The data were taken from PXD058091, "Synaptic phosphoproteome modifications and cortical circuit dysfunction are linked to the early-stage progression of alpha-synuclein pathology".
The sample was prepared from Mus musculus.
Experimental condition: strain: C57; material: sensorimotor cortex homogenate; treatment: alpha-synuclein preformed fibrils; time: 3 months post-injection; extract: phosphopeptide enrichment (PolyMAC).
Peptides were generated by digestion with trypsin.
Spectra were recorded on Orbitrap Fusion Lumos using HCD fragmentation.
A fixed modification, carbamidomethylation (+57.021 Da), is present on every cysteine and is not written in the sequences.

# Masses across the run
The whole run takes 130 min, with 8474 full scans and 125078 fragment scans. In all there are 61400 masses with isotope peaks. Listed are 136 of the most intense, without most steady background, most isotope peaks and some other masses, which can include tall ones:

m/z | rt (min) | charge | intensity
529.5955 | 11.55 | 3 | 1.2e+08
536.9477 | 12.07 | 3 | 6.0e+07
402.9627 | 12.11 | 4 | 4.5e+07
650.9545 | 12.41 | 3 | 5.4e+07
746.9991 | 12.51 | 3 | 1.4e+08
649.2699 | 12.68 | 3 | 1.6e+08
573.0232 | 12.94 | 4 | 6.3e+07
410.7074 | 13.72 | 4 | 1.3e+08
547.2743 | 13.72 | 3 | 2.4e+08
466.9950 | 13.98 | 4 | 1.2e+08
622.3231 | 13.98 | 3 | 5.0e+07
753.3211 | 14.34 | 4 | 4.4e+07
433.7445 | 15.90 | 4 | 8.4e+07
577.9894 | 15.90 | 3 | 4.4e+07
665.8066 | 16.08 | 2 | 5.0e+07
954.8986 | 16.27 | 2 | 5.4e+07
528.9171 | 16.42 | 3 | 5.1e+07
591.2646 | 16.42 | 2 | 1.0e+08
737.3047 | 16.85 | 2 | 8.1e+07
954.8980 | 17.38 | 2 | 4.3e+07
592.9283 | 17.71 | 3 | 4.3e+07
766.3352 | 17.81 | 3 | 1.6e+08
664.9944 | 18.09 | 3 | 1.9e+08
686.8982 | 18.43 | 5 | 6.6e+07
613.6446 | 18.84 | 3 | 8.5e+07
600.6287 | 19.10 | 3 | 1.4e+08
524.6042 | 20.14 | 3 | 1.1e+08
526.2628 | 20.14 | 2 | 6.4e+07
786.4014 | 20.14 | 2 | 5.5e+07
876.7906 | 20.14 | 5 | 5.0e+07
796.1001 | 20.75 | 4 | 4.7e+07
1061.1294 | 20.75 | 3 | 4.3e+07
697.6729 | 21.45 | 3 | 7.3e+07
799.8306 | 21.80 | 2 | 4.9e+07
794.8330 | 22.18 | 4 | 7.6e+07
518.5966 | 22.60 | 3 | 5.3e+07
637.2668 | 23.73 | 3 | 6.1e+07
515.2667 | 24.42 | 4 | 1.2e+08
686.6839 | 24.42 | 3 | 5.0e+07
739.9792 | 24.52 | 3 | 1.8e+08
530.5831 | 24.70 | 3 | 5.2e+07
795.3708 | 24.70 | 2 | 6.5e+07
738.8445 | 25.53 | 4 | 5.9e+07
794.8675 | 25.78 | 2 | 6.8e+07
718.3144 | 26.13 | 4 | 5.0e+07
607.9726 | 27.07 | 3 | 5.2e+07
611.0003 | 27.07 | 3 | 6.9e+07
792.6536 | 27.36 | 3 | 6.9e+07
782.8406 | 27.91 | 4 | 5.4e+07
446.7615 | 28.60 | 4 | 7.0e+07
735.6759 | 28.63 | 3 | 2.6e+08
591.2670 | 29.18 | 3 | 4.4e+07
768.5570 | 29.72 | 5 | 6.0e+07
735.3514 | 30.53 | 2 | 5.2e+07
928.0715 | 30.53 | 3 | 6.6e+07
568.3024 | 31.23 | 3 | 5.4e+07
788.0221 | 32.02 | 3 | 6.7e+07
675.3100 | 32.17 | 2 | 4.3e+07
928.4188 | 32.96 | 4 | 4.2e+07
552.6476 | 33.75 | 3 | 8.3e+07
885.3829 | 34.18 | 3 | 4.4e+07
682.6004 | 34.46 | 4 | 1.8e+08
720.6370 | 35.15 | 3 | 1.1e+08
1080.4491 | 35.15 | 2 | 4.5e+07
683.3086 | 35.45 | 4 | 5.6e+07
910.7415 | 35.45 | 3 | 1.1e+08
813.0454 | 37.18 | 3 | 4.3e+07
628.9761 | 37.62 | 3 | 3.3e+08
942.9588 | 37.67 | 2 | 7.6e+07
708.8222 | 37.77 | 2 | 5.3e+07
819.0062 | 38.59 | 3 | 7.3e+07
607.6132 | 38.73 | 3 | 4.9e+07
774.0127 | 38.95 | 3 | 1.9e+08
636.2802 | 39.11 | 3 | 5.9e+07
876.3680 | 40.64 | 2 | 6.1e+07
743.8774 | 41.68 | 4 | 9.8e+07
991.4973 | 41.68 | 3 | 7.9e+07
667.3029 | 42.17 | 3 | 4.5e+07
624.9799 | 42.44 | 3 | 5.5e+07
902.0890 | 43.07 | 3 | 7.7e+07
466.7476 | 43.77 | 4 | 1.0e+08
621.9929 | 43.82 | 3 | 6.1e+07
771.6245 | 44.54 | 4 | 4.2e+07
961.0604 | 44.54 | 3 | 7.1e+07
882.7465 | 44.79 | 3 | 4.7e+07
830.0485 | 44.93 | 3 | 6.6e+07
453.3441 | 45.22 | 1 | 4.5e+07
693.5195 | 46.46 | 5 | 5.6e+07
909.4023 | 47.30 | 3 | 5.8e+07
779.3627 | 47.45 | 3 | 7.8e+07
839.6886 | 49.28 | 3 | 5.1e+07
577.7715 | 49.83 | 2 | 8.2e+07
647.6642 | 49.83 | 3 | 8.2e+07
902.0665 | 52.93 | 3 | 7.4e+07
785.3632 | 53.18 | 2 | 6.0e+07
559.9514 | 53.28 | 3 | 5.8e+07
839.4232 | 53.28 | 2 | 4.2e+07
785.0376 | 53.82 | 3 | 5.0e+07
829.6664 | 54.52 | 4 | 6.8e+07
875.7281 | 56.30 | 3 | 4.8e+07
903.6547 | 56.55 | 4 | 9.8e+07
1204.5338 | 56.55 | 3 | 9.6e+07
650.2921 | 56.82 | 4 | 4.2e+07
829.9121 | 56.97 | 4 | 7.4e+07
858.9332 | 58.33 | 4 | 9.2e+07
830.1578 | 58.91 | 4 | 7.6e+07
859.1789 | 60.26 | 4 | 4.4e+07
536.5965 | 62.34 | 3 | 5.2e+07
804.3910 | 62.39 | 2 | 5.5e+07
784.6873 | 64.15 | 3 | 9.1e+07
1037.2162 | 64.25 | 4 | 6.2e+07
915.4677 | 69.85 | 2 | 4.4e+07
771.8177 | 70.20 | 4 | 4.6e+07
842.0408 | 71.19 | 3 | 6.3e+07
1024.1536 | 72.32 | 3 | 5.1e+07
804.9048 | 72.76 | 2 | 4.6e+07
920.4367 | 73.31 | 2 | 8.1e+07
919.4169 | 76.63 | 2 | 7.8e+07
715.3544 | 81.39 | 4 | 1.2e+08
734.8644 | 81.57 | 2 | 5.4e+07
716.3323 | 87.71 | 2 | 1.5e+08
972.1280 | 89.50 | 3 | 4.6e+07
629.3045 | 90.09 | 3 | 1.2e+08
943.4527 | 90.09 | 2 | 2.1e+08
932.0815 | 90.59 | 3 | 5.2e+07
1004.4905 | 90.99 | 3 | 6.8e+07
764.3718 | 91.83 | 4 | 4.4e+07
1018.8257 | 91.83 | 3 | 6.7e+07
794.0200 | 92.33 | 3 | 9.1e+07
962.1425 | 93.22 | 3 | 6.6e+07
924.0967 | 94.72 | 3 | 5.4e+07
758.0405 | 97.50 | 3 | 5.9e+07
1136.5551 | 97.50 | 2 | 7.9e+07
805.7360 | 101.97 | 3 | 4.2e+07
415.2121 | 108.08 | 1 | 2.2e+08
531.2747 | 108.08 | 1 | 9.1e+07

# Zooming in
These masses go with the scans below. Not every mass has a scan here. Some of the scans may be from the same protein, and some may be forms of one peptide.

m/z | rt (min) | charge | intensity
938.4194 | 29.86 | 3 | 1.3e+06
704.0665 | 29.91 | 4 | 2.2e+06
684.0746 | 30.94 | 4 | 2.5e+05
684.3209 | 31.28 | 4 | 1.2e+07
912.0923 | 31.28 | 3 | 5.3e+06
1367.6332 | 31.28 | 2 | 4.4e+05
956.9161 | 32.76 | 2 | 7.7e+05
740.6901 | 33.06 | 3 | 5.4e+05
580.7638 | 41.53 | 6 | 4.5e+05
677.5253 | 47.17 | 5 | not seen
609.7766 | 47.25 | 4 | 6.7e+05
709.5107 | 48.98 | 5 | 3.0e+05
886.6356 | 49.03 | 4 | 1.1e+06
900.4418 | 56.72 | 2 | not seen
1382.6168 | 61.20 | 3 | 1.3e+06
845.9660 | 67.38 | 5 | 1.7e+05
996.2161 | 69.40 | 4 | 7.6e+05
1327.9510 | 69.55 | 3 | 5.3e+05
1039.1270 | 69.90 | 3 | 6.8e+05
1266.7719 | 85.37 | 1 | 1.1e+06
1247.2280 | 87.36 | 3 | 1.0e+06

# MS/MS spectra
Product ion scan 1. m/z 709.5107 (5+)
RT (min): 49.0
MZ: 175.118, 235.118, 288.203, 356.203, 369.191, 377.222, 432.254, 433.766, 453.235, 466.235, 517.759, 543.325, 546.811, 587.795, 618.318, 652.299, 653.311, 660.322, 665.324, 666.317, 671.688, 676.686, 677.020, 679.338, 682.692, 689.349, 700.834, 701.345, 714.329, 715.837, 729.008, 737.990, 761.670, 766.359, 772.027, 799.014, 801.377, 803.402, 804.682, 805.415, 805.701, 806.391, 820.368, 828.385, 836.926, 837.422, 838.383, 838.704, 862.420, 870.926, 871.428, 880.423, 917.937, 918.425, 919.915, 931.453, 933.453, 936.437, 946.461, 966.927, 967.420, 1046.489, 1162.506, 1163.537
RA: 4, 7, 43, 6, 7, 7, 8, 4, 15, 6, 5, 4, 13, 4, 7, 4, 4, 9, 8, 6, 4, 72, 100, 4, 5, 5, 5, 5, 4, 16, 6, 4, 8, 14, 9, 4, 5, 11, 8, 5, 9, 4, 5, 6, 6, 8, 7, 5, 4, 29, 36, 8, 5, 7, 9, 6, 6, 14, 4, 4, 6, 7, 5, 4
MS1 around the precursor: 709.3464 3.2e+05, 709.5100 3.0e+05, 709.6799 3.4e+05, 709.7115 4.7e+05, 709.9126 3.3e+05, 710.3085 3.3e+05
Peptide candidates: {"APHWTSASLT[Phospho]EAAAHPHS[Phospho]PEMKDQGGAGEGLSR": 0.30, "APHWTS[Phospho]ASLTEAAAHPHS[Phospho]PEMKDQGGAGEGLSR": 0.25, "APHWT[Phospho]SASLTEAAAHPHS[Phospho]PEMKDQGGAGEGLSR": 0.20, "APHWTSAS[Phospho]LTEAAAHPHS[Phospho]PEMKDQGGAGEGLSR": 0.15}
These differ only in where the modification sits.
From: Microtubule-associated protein 2 (Map2, P20357)
Peaks accounted for, taking the likeliest candidate:
  175.118 y1
  432.254 y4
  618.318 y6
  689.349 y7
  803.402 y9
  931.453 y10
  466.235 y10^2+
  1046.489 y11
  587.795 y12^2+
  653.311 y13^2+
  766.359 y15^2+
  966.927 y18^2+
  737.990 y21^3+
  761.670 y22^3+
  804.682 y23^3+
  838.383 b8
  917.937 y18-H3PO4^2+
  820.368 b8-H2O
  933.453 b9-H2O
  517.759 b10-H3PO4^2+
  1163.537 b11-H3PO4
  967.420 y18^2+ iso1

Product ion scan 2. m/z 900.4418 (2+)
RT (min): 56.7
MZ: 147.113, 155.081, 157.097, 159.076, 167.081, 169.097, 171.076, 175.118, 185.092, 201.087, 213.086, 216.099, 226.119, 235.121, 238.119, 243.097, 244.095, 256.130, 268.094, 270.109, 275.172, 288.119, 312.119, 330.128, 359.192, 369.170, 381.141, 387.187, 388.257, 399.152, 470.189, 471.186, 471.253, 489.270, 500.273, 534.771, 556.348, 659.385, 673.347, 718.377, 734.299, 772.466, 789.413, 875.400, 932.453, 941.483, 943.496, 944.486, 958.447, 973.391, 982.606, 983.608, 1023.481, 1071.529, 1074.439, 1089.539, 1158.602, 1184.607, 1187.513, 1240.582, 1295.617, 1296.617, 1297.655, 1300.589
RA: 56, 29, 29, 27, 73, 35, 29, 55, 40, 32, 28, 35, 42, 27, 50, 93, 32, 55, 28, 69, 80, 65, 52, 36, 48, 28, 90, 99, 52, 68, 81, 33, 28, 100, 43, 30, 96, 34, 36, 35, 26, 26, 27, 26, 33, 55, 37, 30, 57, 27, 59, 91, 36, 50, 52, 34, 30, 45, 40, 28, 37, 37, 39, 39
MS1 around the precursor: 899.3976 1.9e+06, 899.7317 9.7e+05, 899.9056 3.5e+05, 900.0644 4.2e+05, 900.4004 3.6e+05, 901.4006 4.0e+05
Peptide candidates: {"GTEVIIITTDTS[Phospho]PSGTK": 0.80, "GTEVIIITTDT[Phospho]SPSGTK": 0.10}
These differ only in where the modification sits.
From: Ankyrin repeat domain 34A (Ankrd34a, B2RW11)
Peaks accounted for, taking the likeliest candidate:
  147.113 y1
  489.270 y5
  973.391 y9
  1074.439 y10
  1187.513 y11
  1300.589 y12
  159.076 b2
  288.119 b3
  387.187 b4
  500.273 b5
  471.253 y5-H2O
  875.400 y9-H3PO4
  1089.539 y11-H3PO4
  270.109 b3-H2O
  369.170 b4-H2O
  359.192 a4

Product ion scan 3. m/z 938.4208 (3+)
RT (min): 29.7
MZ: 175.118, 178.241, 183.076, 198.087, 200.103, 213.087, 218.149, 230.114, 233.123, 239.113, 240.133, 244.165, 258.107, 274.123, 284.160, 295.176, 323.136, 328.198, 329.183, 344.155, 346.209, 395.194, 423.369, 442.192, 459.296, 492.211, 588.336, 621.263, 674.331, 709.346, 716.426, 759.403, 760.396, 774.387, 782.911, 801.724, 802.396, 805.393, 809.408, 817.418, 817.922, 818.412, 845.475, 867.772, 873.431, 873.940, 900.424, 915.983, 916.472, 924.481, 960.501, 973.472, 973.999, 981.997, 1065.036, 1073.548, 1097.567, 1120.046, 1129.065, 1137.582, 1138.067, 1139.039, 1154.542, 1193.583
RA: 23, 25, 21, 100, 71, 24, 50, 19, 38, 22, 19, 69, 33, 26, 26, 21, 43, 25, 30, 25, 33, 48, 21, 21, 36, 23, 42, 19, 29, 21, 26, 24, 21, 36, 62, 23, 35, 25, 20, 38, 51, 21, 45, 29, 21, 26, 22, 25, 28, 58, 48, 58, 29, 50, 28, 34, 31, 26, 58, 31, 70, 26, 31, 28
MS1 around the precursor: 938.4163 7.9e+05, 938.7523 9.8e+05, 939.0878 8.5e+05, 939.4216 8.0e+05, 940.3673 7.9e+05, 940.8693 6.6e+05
Peptide candidates: {"GSAQES[Phospho]LDTIS[Phospho]PKNQHDEKELQAK": 0.95}
From: Microtubule-associated protein 2 (Map2, P20357)
Peaks accounted for:
  218.149 y2
  346.209 y3
  459.296 y4
  588.336 y5
  716.426 y6
  845.475 y7
  960.501 y8
  1097.567 y9
  782.911 y13^2+
  973.472 y16^2+
  344.155 b4
  328.198 y3-H2O
  329.183 y3-NH3
  774.387 y13-NH3^2+
  817.418 y14-H3PO4^2+
  924.481 y16-H3PO4^2+
  981.997 y17-H3PO4^2+
  198.087 b3-H2O
  817.922 y14-H3PO4^2+ iso1

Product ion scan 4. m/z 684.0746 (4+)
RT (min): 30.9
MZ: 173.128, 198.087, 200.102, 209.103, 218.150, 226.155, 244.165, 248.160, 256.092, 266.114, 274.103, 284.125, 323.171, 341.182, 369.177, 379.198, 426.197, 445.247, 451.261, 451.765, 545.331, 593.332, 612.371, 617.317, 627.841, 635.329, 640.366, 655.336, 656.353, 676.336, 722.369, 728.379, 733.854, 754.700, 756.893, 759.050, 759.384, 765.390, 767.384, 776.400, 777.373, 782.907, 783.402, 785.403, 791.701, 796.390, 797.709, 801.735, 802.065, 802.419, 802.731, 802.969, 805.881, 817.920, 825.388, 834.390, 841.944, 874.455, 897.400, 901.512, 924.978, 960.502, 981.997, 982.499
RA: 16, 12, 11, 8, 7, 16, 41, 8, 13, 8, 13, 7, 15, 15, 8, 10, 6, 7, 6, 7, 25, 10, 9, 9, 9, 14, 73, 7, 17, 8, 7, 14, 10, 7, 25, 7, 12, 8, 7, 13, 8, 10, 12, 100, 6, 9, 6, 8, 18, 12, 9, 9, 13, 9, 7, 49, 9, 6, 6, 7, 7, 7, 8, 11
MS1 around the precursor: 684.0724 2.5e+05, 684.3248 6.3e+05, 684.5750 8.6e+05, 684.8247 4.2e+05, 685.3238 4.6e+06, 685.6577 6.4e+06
Peptide candidates: {"GSAQESLDTIS[Phospho]PKNQHDEKELQAK": 0.45, "GSAQESLDT[Phospho]ISPKNQHDEKELQAK": 0.10, "anything else": 0.45}
These differ only in where the modification sits.
From: Microtubule-associated protein 2 (Map2, P20357), if the peptide is right
Peaks accounted for, taking the likeliest candidate:
  218.150 y2
  960.502 y8
  782.907 y13^2+
  981.997 y17-H3PO4^2+
  198.087 b3-H2O
  783.402 y13^2+ iso1
  982.499 y17-H3PO4^2+ iso1

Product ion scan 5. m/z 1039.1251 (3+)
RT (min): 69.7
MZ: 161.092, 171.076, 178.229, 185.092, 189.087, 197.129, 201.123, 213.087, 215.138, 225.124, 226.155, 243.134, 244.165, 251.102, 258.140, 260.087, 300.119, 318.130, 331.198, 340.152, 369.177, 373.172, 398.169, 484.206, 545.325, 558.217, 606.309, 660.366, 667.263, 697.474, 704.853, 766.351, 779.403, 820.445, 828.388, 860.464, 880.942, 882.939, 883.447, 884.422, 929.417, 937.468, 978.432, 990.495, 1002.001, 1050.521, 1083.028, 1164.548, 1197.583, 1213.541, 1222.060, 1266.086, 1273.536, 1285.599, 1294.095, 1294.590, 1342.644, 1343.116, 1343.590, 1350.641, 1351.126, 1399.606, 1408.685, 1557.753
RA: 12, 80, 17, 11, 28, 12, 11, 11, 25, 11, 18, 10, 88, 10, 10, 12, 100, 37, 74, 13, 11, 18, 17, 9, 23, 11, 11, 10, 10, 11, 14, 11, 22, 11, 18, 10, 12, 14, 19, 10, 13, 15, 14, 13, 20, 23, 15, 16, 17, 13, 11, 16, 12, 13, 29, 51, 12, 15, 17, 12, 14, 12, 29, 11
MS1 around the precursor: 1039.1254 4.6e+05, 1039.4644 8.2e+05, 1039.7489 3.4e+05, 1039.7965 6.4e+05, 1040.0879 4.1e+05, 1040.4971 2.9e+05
Peptide candidates: {"STELGSDYYELSDSRGS[Phospho]AQESLDTISPK": 0.45, "STELGSDYYELSDS[Phospho]RGSAQESLDTISPK": 0.25, "STELGSDYYELSDSRGSAQES[Phospho]LDTISPK": 0.15}
These differ only in where the modification sits.
From: Microtubule-associated protein 2 (Map2, P20357)
Peaks accounted for, taking the likeliest candidate:
  244.165 y2
  331.198 y3
  545.325 y5
  660.366 y6
  860.464 y8
  828.388 y15^2+
  929.417 y17^2+
  1213.541 y21^2+
  1399.606 y25^2+
  189.087 b2
  318.130 b3
  226.155 y2-H2O
  779.403 y15-H3PO4^2+
  1083.028 y20-H3PO4^2+
  1164.548 y21-H3PO4^2+
  1222.060 y22-H3PO4^2+
  1294.095 y24-H3PO4^2+
  1350.641 y25-H3PO4^2+
  171.076 b2-H2O
  300.119 b3-H2O
  161.092 a2
  185.092 int(SP)
  197.129 int(TI-H2O)
  201.123 int(LS)
  215.138 int(TI)
  225.124 int(EL-H2O)
  243.134 int(EL)
  260.087 int(GSD)
  373.172 int(LGSD)
  1294.590 y24-H3PO4^2+ iso1

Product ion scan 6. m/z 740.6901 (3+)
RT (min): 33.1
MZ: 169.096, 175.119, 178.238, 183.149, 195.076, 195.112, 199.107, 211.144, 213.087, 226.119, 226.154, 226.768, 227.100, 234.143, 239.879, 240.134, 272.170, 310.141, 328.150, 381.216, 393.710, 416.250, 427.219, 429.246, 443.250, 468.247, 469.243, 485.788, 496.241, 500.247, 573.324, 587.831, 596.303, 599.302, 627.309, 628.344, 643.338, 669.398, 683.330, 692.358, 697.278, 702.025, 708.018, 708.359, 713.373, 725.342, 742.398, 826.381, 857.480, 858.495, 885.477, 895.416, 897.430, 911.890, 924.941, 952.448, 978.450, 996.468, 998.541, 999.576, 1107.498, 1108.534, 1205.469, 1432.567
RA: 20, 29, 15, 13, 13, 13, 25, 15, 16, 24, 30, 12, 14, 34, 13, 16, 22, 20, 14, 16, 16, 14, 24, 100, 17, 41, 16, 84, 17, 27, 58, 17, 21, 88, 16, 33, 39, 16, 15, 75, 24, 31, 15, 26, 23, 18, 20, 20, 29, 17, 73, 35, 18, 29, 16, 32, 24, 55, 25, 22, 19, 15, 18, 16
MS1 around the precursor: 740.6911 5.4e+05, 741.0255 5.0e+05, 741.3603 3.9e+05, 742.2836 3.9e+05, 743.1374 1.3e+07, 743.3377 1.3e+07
Peptide candidates: {"LRDDKTGVIQTS[Phospho]TEQSFSK": 0.85, "LRDDKTGVIQTST[Phospho]EQSFSK": 0.10}
These differ only in where the modification sits.
From: Microtubule-associated protein 2 (Map2, P20357)
Peaks accounted for, taking the likeliest candidate:
  234.143 y2
  381.216 y3
  468.247 y4
  596.303 y5
  725.342 y6
  826.381 y7
  500.247 b4
  628.344 b5
  393.710 b7^2+
  885.477 b8
  443.250 b8^2+
  895.416 y8-H3PO4
  996.468 y9-H3PO4
  1205.469 y10-NH3
  857.480 a8
  708.018 parent-H3PO4^3+
  708.359 parent-H3PO4^3+ iso1

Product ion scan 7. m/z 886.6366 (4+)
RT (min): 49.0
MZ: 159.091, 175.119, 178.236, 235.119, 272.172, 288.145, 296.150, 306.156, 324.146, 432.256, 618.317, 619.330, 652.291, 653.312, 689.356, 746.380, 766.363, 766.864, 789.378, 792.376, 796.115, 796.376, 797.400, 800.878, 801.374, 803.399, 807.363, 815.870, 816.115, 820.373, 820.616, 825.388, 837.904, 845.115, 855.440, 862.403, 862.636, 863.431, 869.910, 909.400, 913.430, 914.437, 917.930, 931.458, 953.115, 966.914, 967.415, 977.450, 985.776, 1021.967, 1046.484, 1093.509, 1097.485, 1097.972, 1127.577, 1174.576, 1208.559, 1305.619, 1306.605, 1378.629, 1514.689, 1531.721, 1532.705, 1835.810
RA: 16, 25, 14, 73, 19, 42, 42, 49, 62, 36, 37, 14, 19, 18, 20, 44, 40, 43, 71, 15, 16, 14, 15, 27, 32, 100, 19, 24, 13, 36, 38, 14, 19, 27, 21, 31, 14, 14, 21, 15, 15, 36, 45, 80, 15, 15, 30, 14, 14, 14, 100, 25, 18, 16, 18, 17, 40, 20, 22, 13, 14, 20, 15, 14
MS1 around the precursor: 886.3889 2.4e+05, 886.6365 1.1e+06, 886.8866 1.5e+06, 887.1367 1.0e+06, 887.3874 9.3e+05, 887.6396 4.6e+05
Peptide candidates: {"APHWTS[Phospho]ASLTEAAAHPHS[Phospho]PEMKDQGGAGEGLSR": 0.55, "APHWTSAS[Phospho]LTEAAAHPHS[Phospho]PEMKDQGGAGEGLSR": 0.25, "APHWTSASLT[Phospho]EAAAHPHS[Phospho]PEMKDQGGAGEGLSR": 0.05, "APHWT[Phospho]SASLTEAAAHPHS[Phospho]PEMKDQGGAGEGLSR": 0.05}
These differ only in where the modification sits.
From: Microtubule-associated protein 2 (Map2, P20357)
Peaks accounted for, taking the likeliest candidate:
  175.119 y1
  432.256 y4
  618.317 y6
  689.356 y7
  746.380 y8
  803.399 y9
  931.458 y10
  1046.484 y11
  1174.576 y12
  1305.619 y13
  653.312 y13^2+
  1531.721 y15
  766.363 y15^2+
  966.914 y18^2+
  306.156 b3
  914.437 y10-NH3
  1514.689 y15-NH3
  800.878 y16-H3PO4^2+
  917.930 y18-H3PO4^2+
  1021.967 y20-H3PO4^2+
  1097.485 y21-H2O^2+
  1097.972 y21-NH3^2+
  288.145 b3-H2O
  820.373 b8-H3PO4
  235.119 int(PH)
  296.150 int(HW-CO)
  324.146 int(HW)
  159.091 imm. W
  766.864 y15^2+ iso1
  801.374 y16-H3PO4^2+ iso1
  967.415 y18^2+ iso1

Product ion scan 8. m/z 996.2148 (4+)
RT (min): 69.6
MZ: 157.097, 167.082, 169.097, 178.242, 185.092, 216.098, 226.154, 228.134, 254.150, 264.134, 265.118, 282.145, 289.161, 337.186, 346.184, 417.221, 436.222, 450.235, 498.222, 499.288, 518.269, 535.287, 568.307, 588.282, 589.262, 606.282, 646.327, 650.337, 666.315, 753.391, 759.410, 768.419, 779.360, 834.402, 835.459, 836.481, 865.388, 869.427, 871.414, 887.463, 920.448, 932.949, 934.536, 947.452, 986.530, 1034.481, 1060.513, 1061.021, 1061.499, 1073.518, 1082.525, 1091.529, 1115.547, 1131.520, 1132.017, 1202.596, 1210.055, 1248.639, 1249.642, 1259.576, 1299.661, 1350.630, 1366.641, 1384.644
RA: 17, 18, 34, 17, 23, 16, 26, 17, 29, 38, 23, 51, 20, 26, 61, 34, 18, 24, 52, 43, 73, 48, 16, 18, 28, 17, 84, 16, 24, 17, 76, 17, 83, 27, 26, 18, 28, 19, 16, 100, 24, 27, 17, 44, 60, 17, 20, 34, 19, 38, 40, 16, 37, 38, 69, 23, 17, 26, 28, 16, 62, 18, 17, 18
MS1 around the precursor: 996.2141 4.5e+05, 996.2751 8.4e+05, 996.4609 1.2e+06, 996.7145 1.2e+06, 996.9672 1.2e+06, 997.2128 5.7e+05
Peptide candidates: {"QYLNSPPSPGVEDPAPAPPS[Phospho]PGVCTSPSEVQLQTAGGGR": 0.45, "QYLNSPPSPGVEDPAPAPPSPGVCTS[Phospho]PSEVQLQTAGGGR": 0.25, "QYLNSPPS[Phospho]PGVEDPAPAPPSPGVCTSPSEVQLQTAGGGR": 0.15, "anything else": 0.15}
These differ only in where the modification sits.
From: Ankyrin repeat domain 34A (Ankrd34a, B2RW11)
Peaks accounted for, taking the likeliest candidate:
  289.161 y3
  346.184 y4
  417.221 y5
  518.269 y6
  646.327 y7
  759.410 y8
  887.463 y9
  986.530 y10
  1202.596 y12
  1299.661 y13
  650.337 y13^2+
  1034.481 y20^2+
  1131.520 y22^2+
  606.282 b5
  1384.644 b13
  1082.525 y22-H3PO4^2+
  588.282 b5-H2O
  589.262 b5-NH3
  869.427 b8-H2O
  1366.641 b13-H2O
  264.134 a2
  157.097 int(GV)
  167.082 int(SP-H2O)
  169.097 int(PA)
  185.092 int(SP)
  228.134 int(LN)
  254.150 int(PGV)
  282.145 int(SPP)
  337.186 int(PAPA)
  436.222 int(PPSPG)
  498.222 int(PGVED)
  535.287 int(PPSPGV)
  1132.017 y22^2+ iso1

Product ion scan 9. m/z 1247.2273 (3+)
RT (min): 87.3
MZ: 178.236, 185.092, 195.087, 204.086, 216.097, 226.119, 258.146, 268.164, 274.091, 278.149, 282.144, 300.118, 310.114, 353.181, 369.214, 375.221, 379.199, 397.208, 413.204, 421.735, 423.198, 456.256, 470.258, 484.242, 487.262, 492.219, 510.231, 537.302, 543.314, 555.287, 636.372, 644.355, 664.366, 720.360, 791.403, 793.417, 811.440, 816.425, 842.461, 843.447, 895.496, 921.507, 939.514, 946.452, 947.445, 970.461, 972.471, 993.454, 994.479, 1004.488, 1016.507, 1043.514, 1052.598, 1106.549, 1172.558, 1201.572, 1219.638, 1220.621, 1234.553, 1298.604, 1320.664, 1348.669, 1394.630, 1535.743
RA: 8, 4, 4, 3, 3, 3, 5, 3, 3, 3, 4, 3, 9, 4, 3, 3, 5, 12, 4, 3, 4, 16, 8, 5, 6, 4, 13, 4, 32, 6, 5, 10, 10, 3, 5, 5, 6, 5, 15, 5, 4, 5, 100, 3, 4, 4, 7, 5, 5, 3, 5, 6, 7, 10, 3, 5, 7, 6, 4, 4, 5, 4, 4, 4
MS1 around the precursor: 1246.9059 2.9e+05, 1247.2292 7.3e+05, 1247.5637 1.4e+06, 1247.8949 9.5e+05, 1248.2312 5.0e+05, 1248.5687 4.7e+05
Peptide candidates: {"GHDLSPLASDILTNTS[Phospho]GSM[Oxidation]DEGDDYLPPTTPAVEK": 0.35, "GHDLSPLASDILTNTSGS[Phospho]M[Oxidation]DEGDDYLPPTTPAVEK": 0.35, "GHDLSPLASDILTNTSGSM[Oxidation]DEGDDY[Phospho]LPPTTPAVEK": 0.15, "GHDLSPLASDILTNT[Phospho]SGSM[Oxidation]DEGDDYLPPTTPAVEK": 0.10}
These differ only in where the modification sits.
From: Microtubule-associated protein 2 (Map2, P20357)
Peaks accounted for, taking the likeliest candidate:
  375.221 y3
  543.314 y5
  644.355 y6
  842.461 y8
  421.735 y8^2+
  939.514 y9
  470.258 y9^2+
  1052.598 y10
  195.087 b2
  310.114 b3
  423.198 b4
  510.231 b5
  720.360 b7
  791.403 b8
  993.454 b10
  1106.549 b11
  1219.638 b12
  1320.664 b13
  258.146 y2-H2O
  921.507 y9-H2O
  492.219 b5-H2O
  185.092 int(SP)
  216.097 int(TN)
  268.164 int(PAV)
  369.214 int(SPLA)
  397.208 int(PPTT)
  413.204 int(DLSP)
  484.242 int(PLASD)

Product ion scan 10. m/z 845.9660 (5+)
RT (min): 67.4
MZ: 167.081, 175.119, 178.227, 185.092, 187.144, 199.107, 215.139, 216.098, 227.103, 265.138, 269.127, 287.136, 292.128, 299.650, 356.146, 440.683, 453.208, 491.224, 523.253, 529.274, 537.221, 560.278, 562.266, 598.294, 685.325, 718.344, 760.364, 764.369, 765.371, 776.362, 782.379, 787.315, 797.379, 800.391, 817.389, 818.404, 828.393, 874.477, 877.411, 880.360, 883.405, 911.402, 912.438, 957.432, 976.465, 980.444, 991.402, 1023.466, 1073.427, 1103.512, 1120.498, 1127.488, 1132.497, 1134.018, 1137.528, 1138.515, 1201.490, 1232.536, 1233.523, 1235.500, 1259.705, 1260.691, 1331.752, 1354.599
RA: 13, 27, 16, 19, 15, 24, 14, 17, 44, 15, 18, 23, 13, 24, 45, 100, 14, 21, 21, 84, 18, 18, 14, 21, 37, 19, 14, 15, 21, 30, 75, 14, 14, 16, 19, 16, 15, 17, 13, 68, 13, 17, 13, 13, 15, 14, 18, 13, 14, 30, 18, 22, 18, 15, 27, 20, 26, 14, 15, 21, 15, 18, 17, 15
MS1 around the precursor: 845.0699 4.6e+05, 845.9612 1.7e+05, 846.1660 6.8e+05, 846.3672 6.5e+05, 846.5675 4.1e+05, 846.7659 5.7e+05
Peptide candidates: {"ASQPS[Phospho]PPAQEAGYSTLAQSYTPDHPSELPEEPSS[Phospho]PQER": 0.80, "AS[Phospho]QPSPPAQEAGYSTLAQSYTPDHPSELPEEPSS[Phospho]PQER": 0.05, "anything else": 0.15}
These differ only in where the modification sits.
From: Microtubule-associated protein 2 (Map2, P20357)
Peaks accounted for, taking the likeliest candidate:
  175.119 y1
  529.274 y4
  265.138 y4^2+
  880.360 y7
  440.683 y7^2+
  1235.500 y10
  287.136 b3
  1073.427 b10
  1201.490 b12
  598.294 y5-H3PO4
  299.650 y5-H3PO4^2+
  685.325 y6-H3PO4
  782.379 y7-H3PO4
  991.402 y8-H2O
  1137.528 y10-H3PO4
  1132.497 y20-H3PO4^2+
  269.127 b3-H2O
  453.208 b5-H3PO4
  718.344 b8-H3PO4
  1103.512 b12-H3PO4
  167.081 int(PS-H2O)
  185.092 int(PS)
  187.144 int(TL-CO)
  199.107 int(TP)
  215.139 int(TL)
  216.098 int(SQ)
  227.103 int(PE)
  292.128 int(AGY)
  356.146 int(PEE)
  523.253 int(PPAQE)

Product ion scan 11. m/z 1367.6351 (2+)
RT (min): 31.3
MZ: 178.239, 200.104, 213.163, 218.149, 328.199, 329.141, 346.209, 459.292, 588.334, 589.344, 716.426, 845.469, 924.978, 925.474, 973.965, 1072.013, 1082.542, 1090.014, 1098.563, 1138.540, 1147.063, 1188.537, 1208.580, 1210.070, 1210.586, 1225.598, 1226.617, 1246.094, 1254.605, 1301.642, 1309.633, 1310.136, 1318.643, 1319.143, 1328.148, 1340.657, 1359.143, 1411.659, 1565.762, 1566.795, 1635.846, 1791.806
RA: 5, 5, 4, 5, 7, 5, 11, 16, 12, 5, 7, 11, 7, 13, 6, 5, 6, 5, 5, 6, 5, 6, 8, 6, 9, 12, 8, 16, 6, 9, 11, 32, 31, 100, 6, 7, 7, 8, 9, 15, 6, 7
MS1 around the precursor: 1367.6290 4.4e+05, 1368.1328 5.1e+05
Relative to scan 3, the neutral mass is about 78.98 Da lighter. Shared peaks include scan 3's y2, y3, y4, y5, y6 and y7.
Peptide candidates: {"GS[Phospho]AQESLDTISPKN[Deamidated]QHDEKELQAK": 0.85, "anything else": 0.15}
From: Microtubule-associated protein 2 (Map2, P20357)
Peaks accounted for:
  218.149 y2
  346.209 y3
  459.292 y4
  588.334 y5
  716.426 y6
  845.469 y7
  1225.598 y10
  1340.657 y11
  1565.762 y13
  328.199 y3-H2O
  1208.580 y10-NH3
  924.978 y16-H2O^2+
  925.474 y16-NH3^2+
  1082.542 y19-H2O^2+
  1147.063 y20-H2O^2+
  1411.659 b14-H3PO4
  1791.806 b17-H3PO4
  1210.070 b22-H3PO4^2+
  1318.643 parent-H3PO4^2+
  1359.143 parent-NH3^2+

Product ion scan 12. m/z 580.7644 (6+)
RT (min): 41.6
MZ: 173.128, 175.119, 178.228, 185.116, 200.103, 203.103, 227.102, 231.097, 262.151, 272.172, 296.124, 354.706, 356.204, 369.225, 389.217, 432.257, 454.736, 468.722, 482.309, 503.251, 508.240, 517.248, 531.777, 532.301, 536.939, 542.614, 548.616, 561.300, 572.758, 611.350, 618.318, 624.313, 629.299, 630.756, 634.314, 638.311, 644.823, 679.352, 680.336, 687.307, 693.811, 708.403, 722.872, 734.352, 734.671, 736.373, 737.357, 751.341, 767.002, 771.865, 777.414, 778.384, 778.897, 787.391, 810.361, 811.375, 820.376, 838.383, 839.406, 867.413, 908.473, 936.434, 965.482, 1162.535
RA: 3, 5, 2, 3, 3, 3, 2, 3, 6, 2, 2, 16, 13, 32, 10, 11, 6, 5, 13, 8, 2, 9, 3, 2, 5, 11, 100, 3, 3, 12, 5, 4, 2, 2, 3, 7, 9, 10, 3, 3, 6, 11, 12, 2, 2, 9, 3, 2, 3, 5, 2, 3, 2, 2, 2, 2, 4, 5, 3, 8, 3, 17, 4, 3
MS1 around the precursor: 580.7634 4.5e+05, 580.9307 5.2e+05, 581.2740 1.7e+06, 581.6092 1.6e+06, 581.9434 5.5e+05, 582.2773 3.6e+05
Peptide candidates: {"APHWTSASLTEAAAHPHS[Phospho]PEM[Oxidation]KDQGGAGEGLSR": 0.80, "APHWTSASLT[Phospho]EAAAHPHSPEM[Oxidation]KDQGGAGEGLSR": 0.10, "anything else": 0.10}
These differ only in where the modification sits.
From: Microtubule-associated protein 2 (Map2, P20357)
Peaks accounted for, taking the likeliest candidate:
  175.119 y1
  262.151 y2
  432.257 y4
  561.300 y5
  618.318 y6
  767.002 y22^3+
  838.383 b8
  820.376 b8-H2O

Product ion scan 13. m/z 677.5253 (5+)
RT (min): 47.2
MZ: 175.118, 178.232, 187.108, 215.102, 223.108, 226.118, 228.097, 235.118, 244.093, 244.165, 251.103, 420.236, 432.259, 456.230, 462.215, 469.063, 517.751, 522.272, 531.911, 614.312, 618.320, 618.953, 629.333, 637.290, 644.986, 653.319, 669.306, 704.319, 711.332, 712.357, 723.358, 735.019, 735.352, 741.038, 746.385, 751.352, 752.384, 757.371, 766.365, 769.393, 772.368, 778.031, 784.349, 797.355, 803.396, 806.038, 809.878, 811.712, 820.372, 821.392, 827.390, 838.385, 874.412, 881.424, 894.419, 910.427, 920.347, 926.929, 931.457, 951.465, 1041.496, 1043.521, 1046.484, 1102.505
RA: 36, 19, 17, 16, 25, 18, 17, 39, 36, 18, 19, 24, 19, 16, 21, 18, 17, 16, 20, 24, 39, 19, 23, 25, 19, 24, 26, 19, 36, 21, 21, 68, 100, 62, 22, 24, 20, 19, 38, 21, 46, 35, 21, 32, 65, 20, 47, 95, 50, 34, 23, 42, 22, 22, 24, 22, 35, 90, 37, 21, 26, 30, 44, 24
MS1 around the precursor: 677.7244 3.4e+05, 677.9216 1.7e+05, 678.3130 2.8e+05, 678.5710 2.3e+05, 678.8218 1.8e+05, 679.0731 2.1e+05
Peptide candidates: {"APHWTSASLTEAAAHPHSPEMKDQGGAGEGLSR": 0.99}
From: Microtubule-associated protein 2 (Map2, P20357)
Peaks accounted for:
  175.118 y1
  432.259 y4
  618.320 y6
  746.385 y8
  803.396 y9
  931.457 y10
  1046.484 y11
  653.319 y13^2+
  809.878 y16^2+
  711.332 y21^3+
  735.019 y22^3+
  778.031 y23^3+
  811.712 y24^3+
  751.352 b7
  838.385 b8
  951.465 b9
  766.365 b15^2+
  926.929 b18^2+
  1041.496 b31^3+
  820.372 b8-H2O
  517.751 b10-H2O^2+
  757.371 b15-H2O^2+
  874.412 b17-H2O^2+
  723.358 a7
  235.118 int(PH)
  244.093 int(DQ)
  735.352 y22^3+ iso1

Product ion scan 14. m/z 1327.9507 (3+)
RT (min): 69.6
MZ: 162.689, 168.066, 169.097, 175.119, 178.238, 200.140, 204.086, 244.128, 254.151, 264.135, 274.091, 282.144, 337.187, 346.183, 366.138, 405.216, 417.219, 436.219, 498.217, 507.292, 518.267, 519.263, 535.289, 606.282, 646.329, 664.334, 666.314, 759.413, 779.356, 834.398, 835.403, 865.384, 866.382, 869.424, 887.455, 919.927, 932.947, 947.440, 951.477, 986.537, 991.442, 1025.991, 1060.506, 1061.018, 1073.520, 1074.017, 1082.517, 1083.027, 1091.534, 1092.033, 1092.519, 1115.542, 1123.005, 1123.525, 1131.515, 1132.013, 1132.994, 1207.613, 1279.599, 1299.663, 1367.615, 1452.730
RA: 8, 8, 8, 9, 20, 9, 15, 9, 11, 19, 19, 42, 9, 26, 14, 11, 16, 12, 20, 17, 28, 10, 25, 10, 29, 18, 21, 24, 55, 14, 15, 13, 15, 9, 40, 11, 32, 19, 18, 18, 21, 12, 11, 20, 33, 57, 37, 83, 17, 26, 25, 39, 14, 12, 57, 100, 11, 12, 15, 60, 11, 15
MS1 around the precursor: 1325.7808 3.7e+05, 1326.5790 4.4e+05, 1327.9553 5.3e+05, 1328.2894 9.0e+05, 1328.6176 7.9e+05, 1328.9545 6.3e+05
Peptide candidates: {"QYLNSPPSPGVEDPAPAPPSPGVCTS[Phospho]PSEVQLQTAGGGR": 0.75, "QYLNSPPSPGVEDPAPAPPSPGVCT[Phospho]SPSEVQLQTAGGGR": 0.05, "anything else": 0.20}
These differ only in where the modification sits.
From: Ankyrin repeat domain 34A (Ankrd34a, B2RW11)
Peaks accounted for, taking the likeliest candidate:
  175.119 y1
  346.183 y4
  417.219 y5
  518.267 y6
  646.329 y7
  759.413 y8
  887.455 y9
  986.537 y10
  1299.663 y13
  1131.515 y22^2+
  405.216 b3
  519.263 b4
  606.282 b5
  1082.517 y22-H3PO4^2+
  1123.005 y22-NH3^2+
  869.424 b8-H2O
  1123.525 b11-NH3
  1367.615 b13-NH3
  264.135 a2
  254.151 int(PGV)
  282.144 int(SPP)
  337.187 int(PAPA)
  436.219 int(PPSPG)
  498.217 int(PGVED)
  535.289 int(PPSPGV)
  1083.027 y22-H3PO4^2+ iso1
  1132.013 y22^2+ iso1

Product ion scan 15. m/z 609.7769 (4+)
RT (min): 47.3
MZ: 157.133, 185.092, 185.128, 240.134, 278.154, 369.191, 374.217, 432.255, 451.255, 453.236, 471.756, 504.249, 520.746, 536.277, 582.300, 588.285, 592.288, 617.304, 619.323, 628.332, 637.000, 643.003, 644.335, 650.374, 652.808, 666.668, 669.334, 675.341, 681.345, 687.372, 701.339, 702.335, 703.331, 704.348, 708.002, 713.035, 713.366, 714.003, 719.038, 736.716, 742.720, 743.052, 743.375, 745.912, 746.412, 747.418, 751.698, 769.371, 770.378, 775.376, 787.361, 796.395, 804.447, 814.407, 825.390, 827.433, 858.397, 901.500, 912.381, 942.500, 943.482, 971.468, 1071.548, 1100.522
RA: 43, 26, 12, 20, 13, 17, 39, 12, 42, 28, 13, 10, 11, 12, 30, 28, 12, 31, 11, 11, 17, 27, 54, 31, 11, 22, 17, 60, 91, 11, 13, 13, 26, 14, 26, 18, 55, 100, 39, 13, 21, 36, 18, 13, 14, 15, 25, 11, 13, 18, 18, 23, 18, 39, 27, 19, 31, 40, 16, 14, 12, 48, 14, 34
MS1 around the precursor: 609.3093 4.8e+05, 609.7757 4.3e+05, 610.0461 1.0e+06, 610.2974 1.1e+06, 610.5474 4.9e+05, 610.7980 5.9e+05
Peptide candidates: {"APHWTS[Phospho]ASLTEAAAHPHSPEMK": 0.40, "APHWT[Phospho]SASLTEAAAHPHSPEMK": 0.30, "APHWTSAS[Phospho]LTEAAAHPHSPEMK": 0.20}
These differ only in where the modification sits.
From: Microtubule-associated protein 2 (Map2, P20357)
Peaks accounted for, taking the likeliest candidate:
  278.154 y2
  504.249 y4
  825.390 y7
  588.285 y11^2+
  652.808 y12^2+
  703.331 y13^2+

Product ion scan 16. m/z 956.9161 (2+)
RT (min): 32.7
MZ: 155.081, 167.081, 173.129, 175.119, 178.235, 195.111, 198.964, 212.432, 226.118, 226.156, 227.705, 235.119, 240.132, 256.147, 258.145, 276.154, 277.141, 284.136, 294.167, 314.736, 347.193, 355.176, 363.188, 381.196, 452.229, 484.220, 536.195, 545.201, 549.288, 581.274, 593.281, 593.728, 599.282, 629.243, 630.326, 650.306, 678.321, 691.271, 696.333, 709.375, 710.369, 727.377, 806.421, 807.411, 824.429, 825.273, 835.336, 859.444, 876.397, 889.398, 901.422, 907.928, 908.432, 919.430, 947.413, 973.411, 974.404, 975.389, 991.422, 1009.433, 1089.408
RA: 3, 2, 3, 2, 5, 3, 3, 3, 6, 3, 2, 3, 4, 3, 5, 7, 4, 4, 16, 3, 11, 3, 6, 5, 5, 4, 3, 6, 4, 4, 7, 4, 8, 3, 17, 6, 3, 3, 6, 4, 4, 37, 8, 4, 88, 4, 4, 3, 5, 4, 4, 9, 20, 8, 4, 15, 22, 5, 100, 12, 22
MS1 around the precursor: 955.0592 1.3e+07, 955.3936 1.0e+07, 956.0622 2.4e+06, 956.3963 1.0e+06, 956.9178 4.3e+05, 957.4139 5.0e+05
Peptide candidates: {"RHST[Phospho]EGPEDPPPWAEK": 0.60, "RHS[Phospho]TEGPEDPPPWAEK": 0.40}
These differ only in where the modification sits.
From: Ankyrin repeat domain 34A (Ankrd34a, B2RW11)
Peaks accounted for, taking the likeliest candidate:
  276.154 y2
  347.193 y3
  630.326 y5
  727.377 y6
  824.429 y7
  294.167 b2
  381.196 b3
  1089.408 b9
  545.201 b9^2+
  593.728 b10^2+
  258.145 y2-H2O
  709.375 y6-H2O
  806.421 y7-H2O
  807.411 y7-NH3
  277.141 b2-NH3
  363.188 b3-H2O
  593.281 b5-H3PO4
  650.306 b6-H3PO4
  876.397 b8-H3PO4
  991.422 b9-H3PO4
  536.195 b9-H2O^2+
  907.928 parent-H3PO4^2+
  155.081 int(GP)
  195.111 int(PP)
  284.136 int(PW)
  355.176 int(PWA)
  452.229 int(PPWA)
  484.220 int(PWAE)
  581.274 int(PPWAE)
  678.321 int(PPPWAE)

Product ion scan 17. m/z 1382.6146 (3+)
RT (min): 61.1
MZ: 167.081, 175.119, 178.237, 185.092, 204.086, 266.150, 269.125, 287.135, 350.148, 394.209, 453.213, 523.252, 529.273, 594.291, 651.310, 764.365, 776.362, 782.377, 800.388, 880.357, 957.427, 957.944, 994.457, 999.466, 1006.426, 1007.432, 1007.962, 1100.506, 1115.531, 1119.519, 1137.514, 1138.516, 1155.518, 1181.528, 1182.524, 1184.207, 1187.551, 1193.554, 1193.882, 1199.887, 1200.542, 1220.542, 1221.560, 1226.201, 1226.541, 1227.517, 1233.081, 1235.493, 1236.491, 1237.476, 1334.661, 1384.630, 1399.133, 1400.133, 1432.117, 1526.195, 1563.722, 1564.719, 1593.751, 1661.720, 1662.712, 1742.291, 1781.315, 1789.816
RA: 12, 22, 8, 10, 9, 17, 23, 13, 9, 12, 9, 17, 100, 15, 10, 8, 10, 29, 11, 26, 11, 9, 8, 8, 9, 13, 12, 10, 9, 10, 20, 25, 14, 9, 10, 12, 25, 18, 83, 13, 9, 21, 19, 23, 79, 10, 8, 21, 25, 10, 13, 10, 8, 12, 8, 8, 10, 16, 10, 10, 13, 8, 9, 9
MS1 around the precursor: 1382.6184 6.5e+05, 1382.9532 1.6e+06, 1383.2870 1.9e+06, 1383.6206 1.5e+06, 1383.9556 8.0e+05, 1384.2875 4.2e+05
Peptide candidates: {"ASQPSPPAQEAGYSTLAQSYTPDHPSELPEEPSS[Phospho]PQER": 0.45, "ASQPSPPAQEAGYSTLAQSYTPDHPSELPEEPS[Phospho]SPQER": 0.15, "anything else": 0.40}
These differ only in where the modification sits.
From: Microtubule-associated protein 2 (Map2, P20357), if the peptide is right
Peaks accounted for, taking the likeliest candidate:
  175.119 y1
  529.273 y4
  880.357 y7
  1235.493 y10
  1661.720 y14
  287.135 b3
  782.377 y7-H3PO4
  1137.514 y10-H3PO4
  1563.722 y14-H3PO4
  269.125 b3-H2O
  453.213 b5-H2O
  266.150 int(PPA)
  350.148 int(PDH)
  394.209 int(PPAQ)
  523.252 int(PPAQE)
  594.291 int(PPAQEA)
  1138.516 y10-H3PO4 iso1
  1236.491 y10 iso1
  1564.719 y14-H3PO4 iso1
  1662.712 y14 iso1

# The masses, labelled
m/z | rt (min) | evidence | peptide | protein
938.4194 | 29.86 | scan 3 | GSAQES[Phospho]LDTIS[Phospho]PKNQHDEKELQAK | Map2
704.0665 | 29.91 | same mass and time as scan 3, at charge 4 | GSAQES[Phospho]LDTIS[Phospho]PKNQHDEKELQAK | Map2
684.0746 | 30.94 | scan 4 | GSAQESLDTIS[Phospho]PKNQHDEKELQAK (only a guess) | Map2, if the peptide is right
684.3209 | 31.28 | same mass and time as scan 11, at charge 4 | GS[Phospho]AQESLDTISPKN[Deamidated]QHDEKELQAK | Map2
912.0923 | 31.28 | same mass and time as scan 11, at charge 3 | GS[Phospho]AQESLDTISPKN[Deamidated]QHDEKELQAK | Map2
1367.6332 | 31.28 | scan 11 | GS[Phospho]AQESLDTISPKN[Deamidated]QHDEKELQAK | Map2
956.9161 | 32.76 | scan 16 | RHST[Phospho]EGPEDPPPWAEK (site uncertain) | Ankrd34a
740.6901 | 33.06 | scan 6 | LRDDKTGVIQTS[Phospho]TEQSFSK (site uncertain) | Map2
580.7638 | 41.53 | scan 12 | APHWTSASLTEAAAHPHS[Phospho]PEM[Oxidation]KDQGGAGEGLSR (site uncertain) | Map2
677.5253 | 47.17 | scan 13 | APHWTSASLTEAAAHPHSPEMKDQGGAGEGLSR | Map2
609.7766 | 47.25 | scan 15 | APHWTS[Phospho]ASLTEAAAHPHSPEMK (site uncertain) | Map2
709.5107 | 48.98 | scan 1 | APHWTSASLT[Phospho]EAAAHPHS[Phospho]PEMKDQGGAGEGLSR (site uncertain) | Map2
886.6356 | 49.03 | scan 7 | APHWTS[Phospho]ASLTEAAAHPHS[Phospho]PEMKDQGGAGEGLSR (site uncertain) | Map2
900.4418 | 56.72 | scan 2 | GTEVIIITTDTS[Phospho]PSGTK (site uncertain) | Ankrd34a
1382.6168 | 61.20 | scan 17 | ASQPSPPAQEAGYSTLAQSYTPDHPSELPEEPSS[Phospho]PQER (only a guess) | Map2, if the peptide is right
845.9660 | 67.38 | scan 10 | ASQPS[Phospho]PPAQEAGYSTLAQSYTPDHPSELPEEPSS[Phospho]PQER (site uncertain) | Map2
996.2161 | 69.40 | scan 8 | QYLNSPPSPGVEDPAPAPPS[Phospho]PGVCTSPSEVQLQTAGGGR (site uncertain) | Ankrd34a
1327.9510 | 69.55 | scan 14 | QYLNSPPSPGVEDPAPAPPSPGVCTS[Phospho]PSEVQLQTAGGGR (site uncertain) | Ankrd34a
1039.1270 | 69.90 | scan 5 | STELGSDYYELSDSRGS[Phospho]AQESLDTISPK (site uncertain) | Map2
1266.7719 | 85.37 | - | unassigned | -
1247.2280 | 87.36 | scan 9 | GHDLSPLASDILTNTS[Phospho]GSM[Oxidation]DEGDDYLPPTTPAVEK (site uncertain) | Map2

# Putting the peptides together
- Scans 1, 3, 5, 6, 7, 9, 10, 11, 12, 13 and 15: 7 peptides of Microtubule-associated protein 2 (Map2, P20357). These scans cover residues 11-43, 461-479, 583-659 and 722-756 of its 1828 residues. Scans 4 and 17 may belong here too.
- Scans 2, 8, 14 and 16: 3 peptides of Ankyrin repeat domain 34A (Ankrd34a, B2RW11). These scans cover residues 138-154, 158-196 and 288-303 of its 495 residues.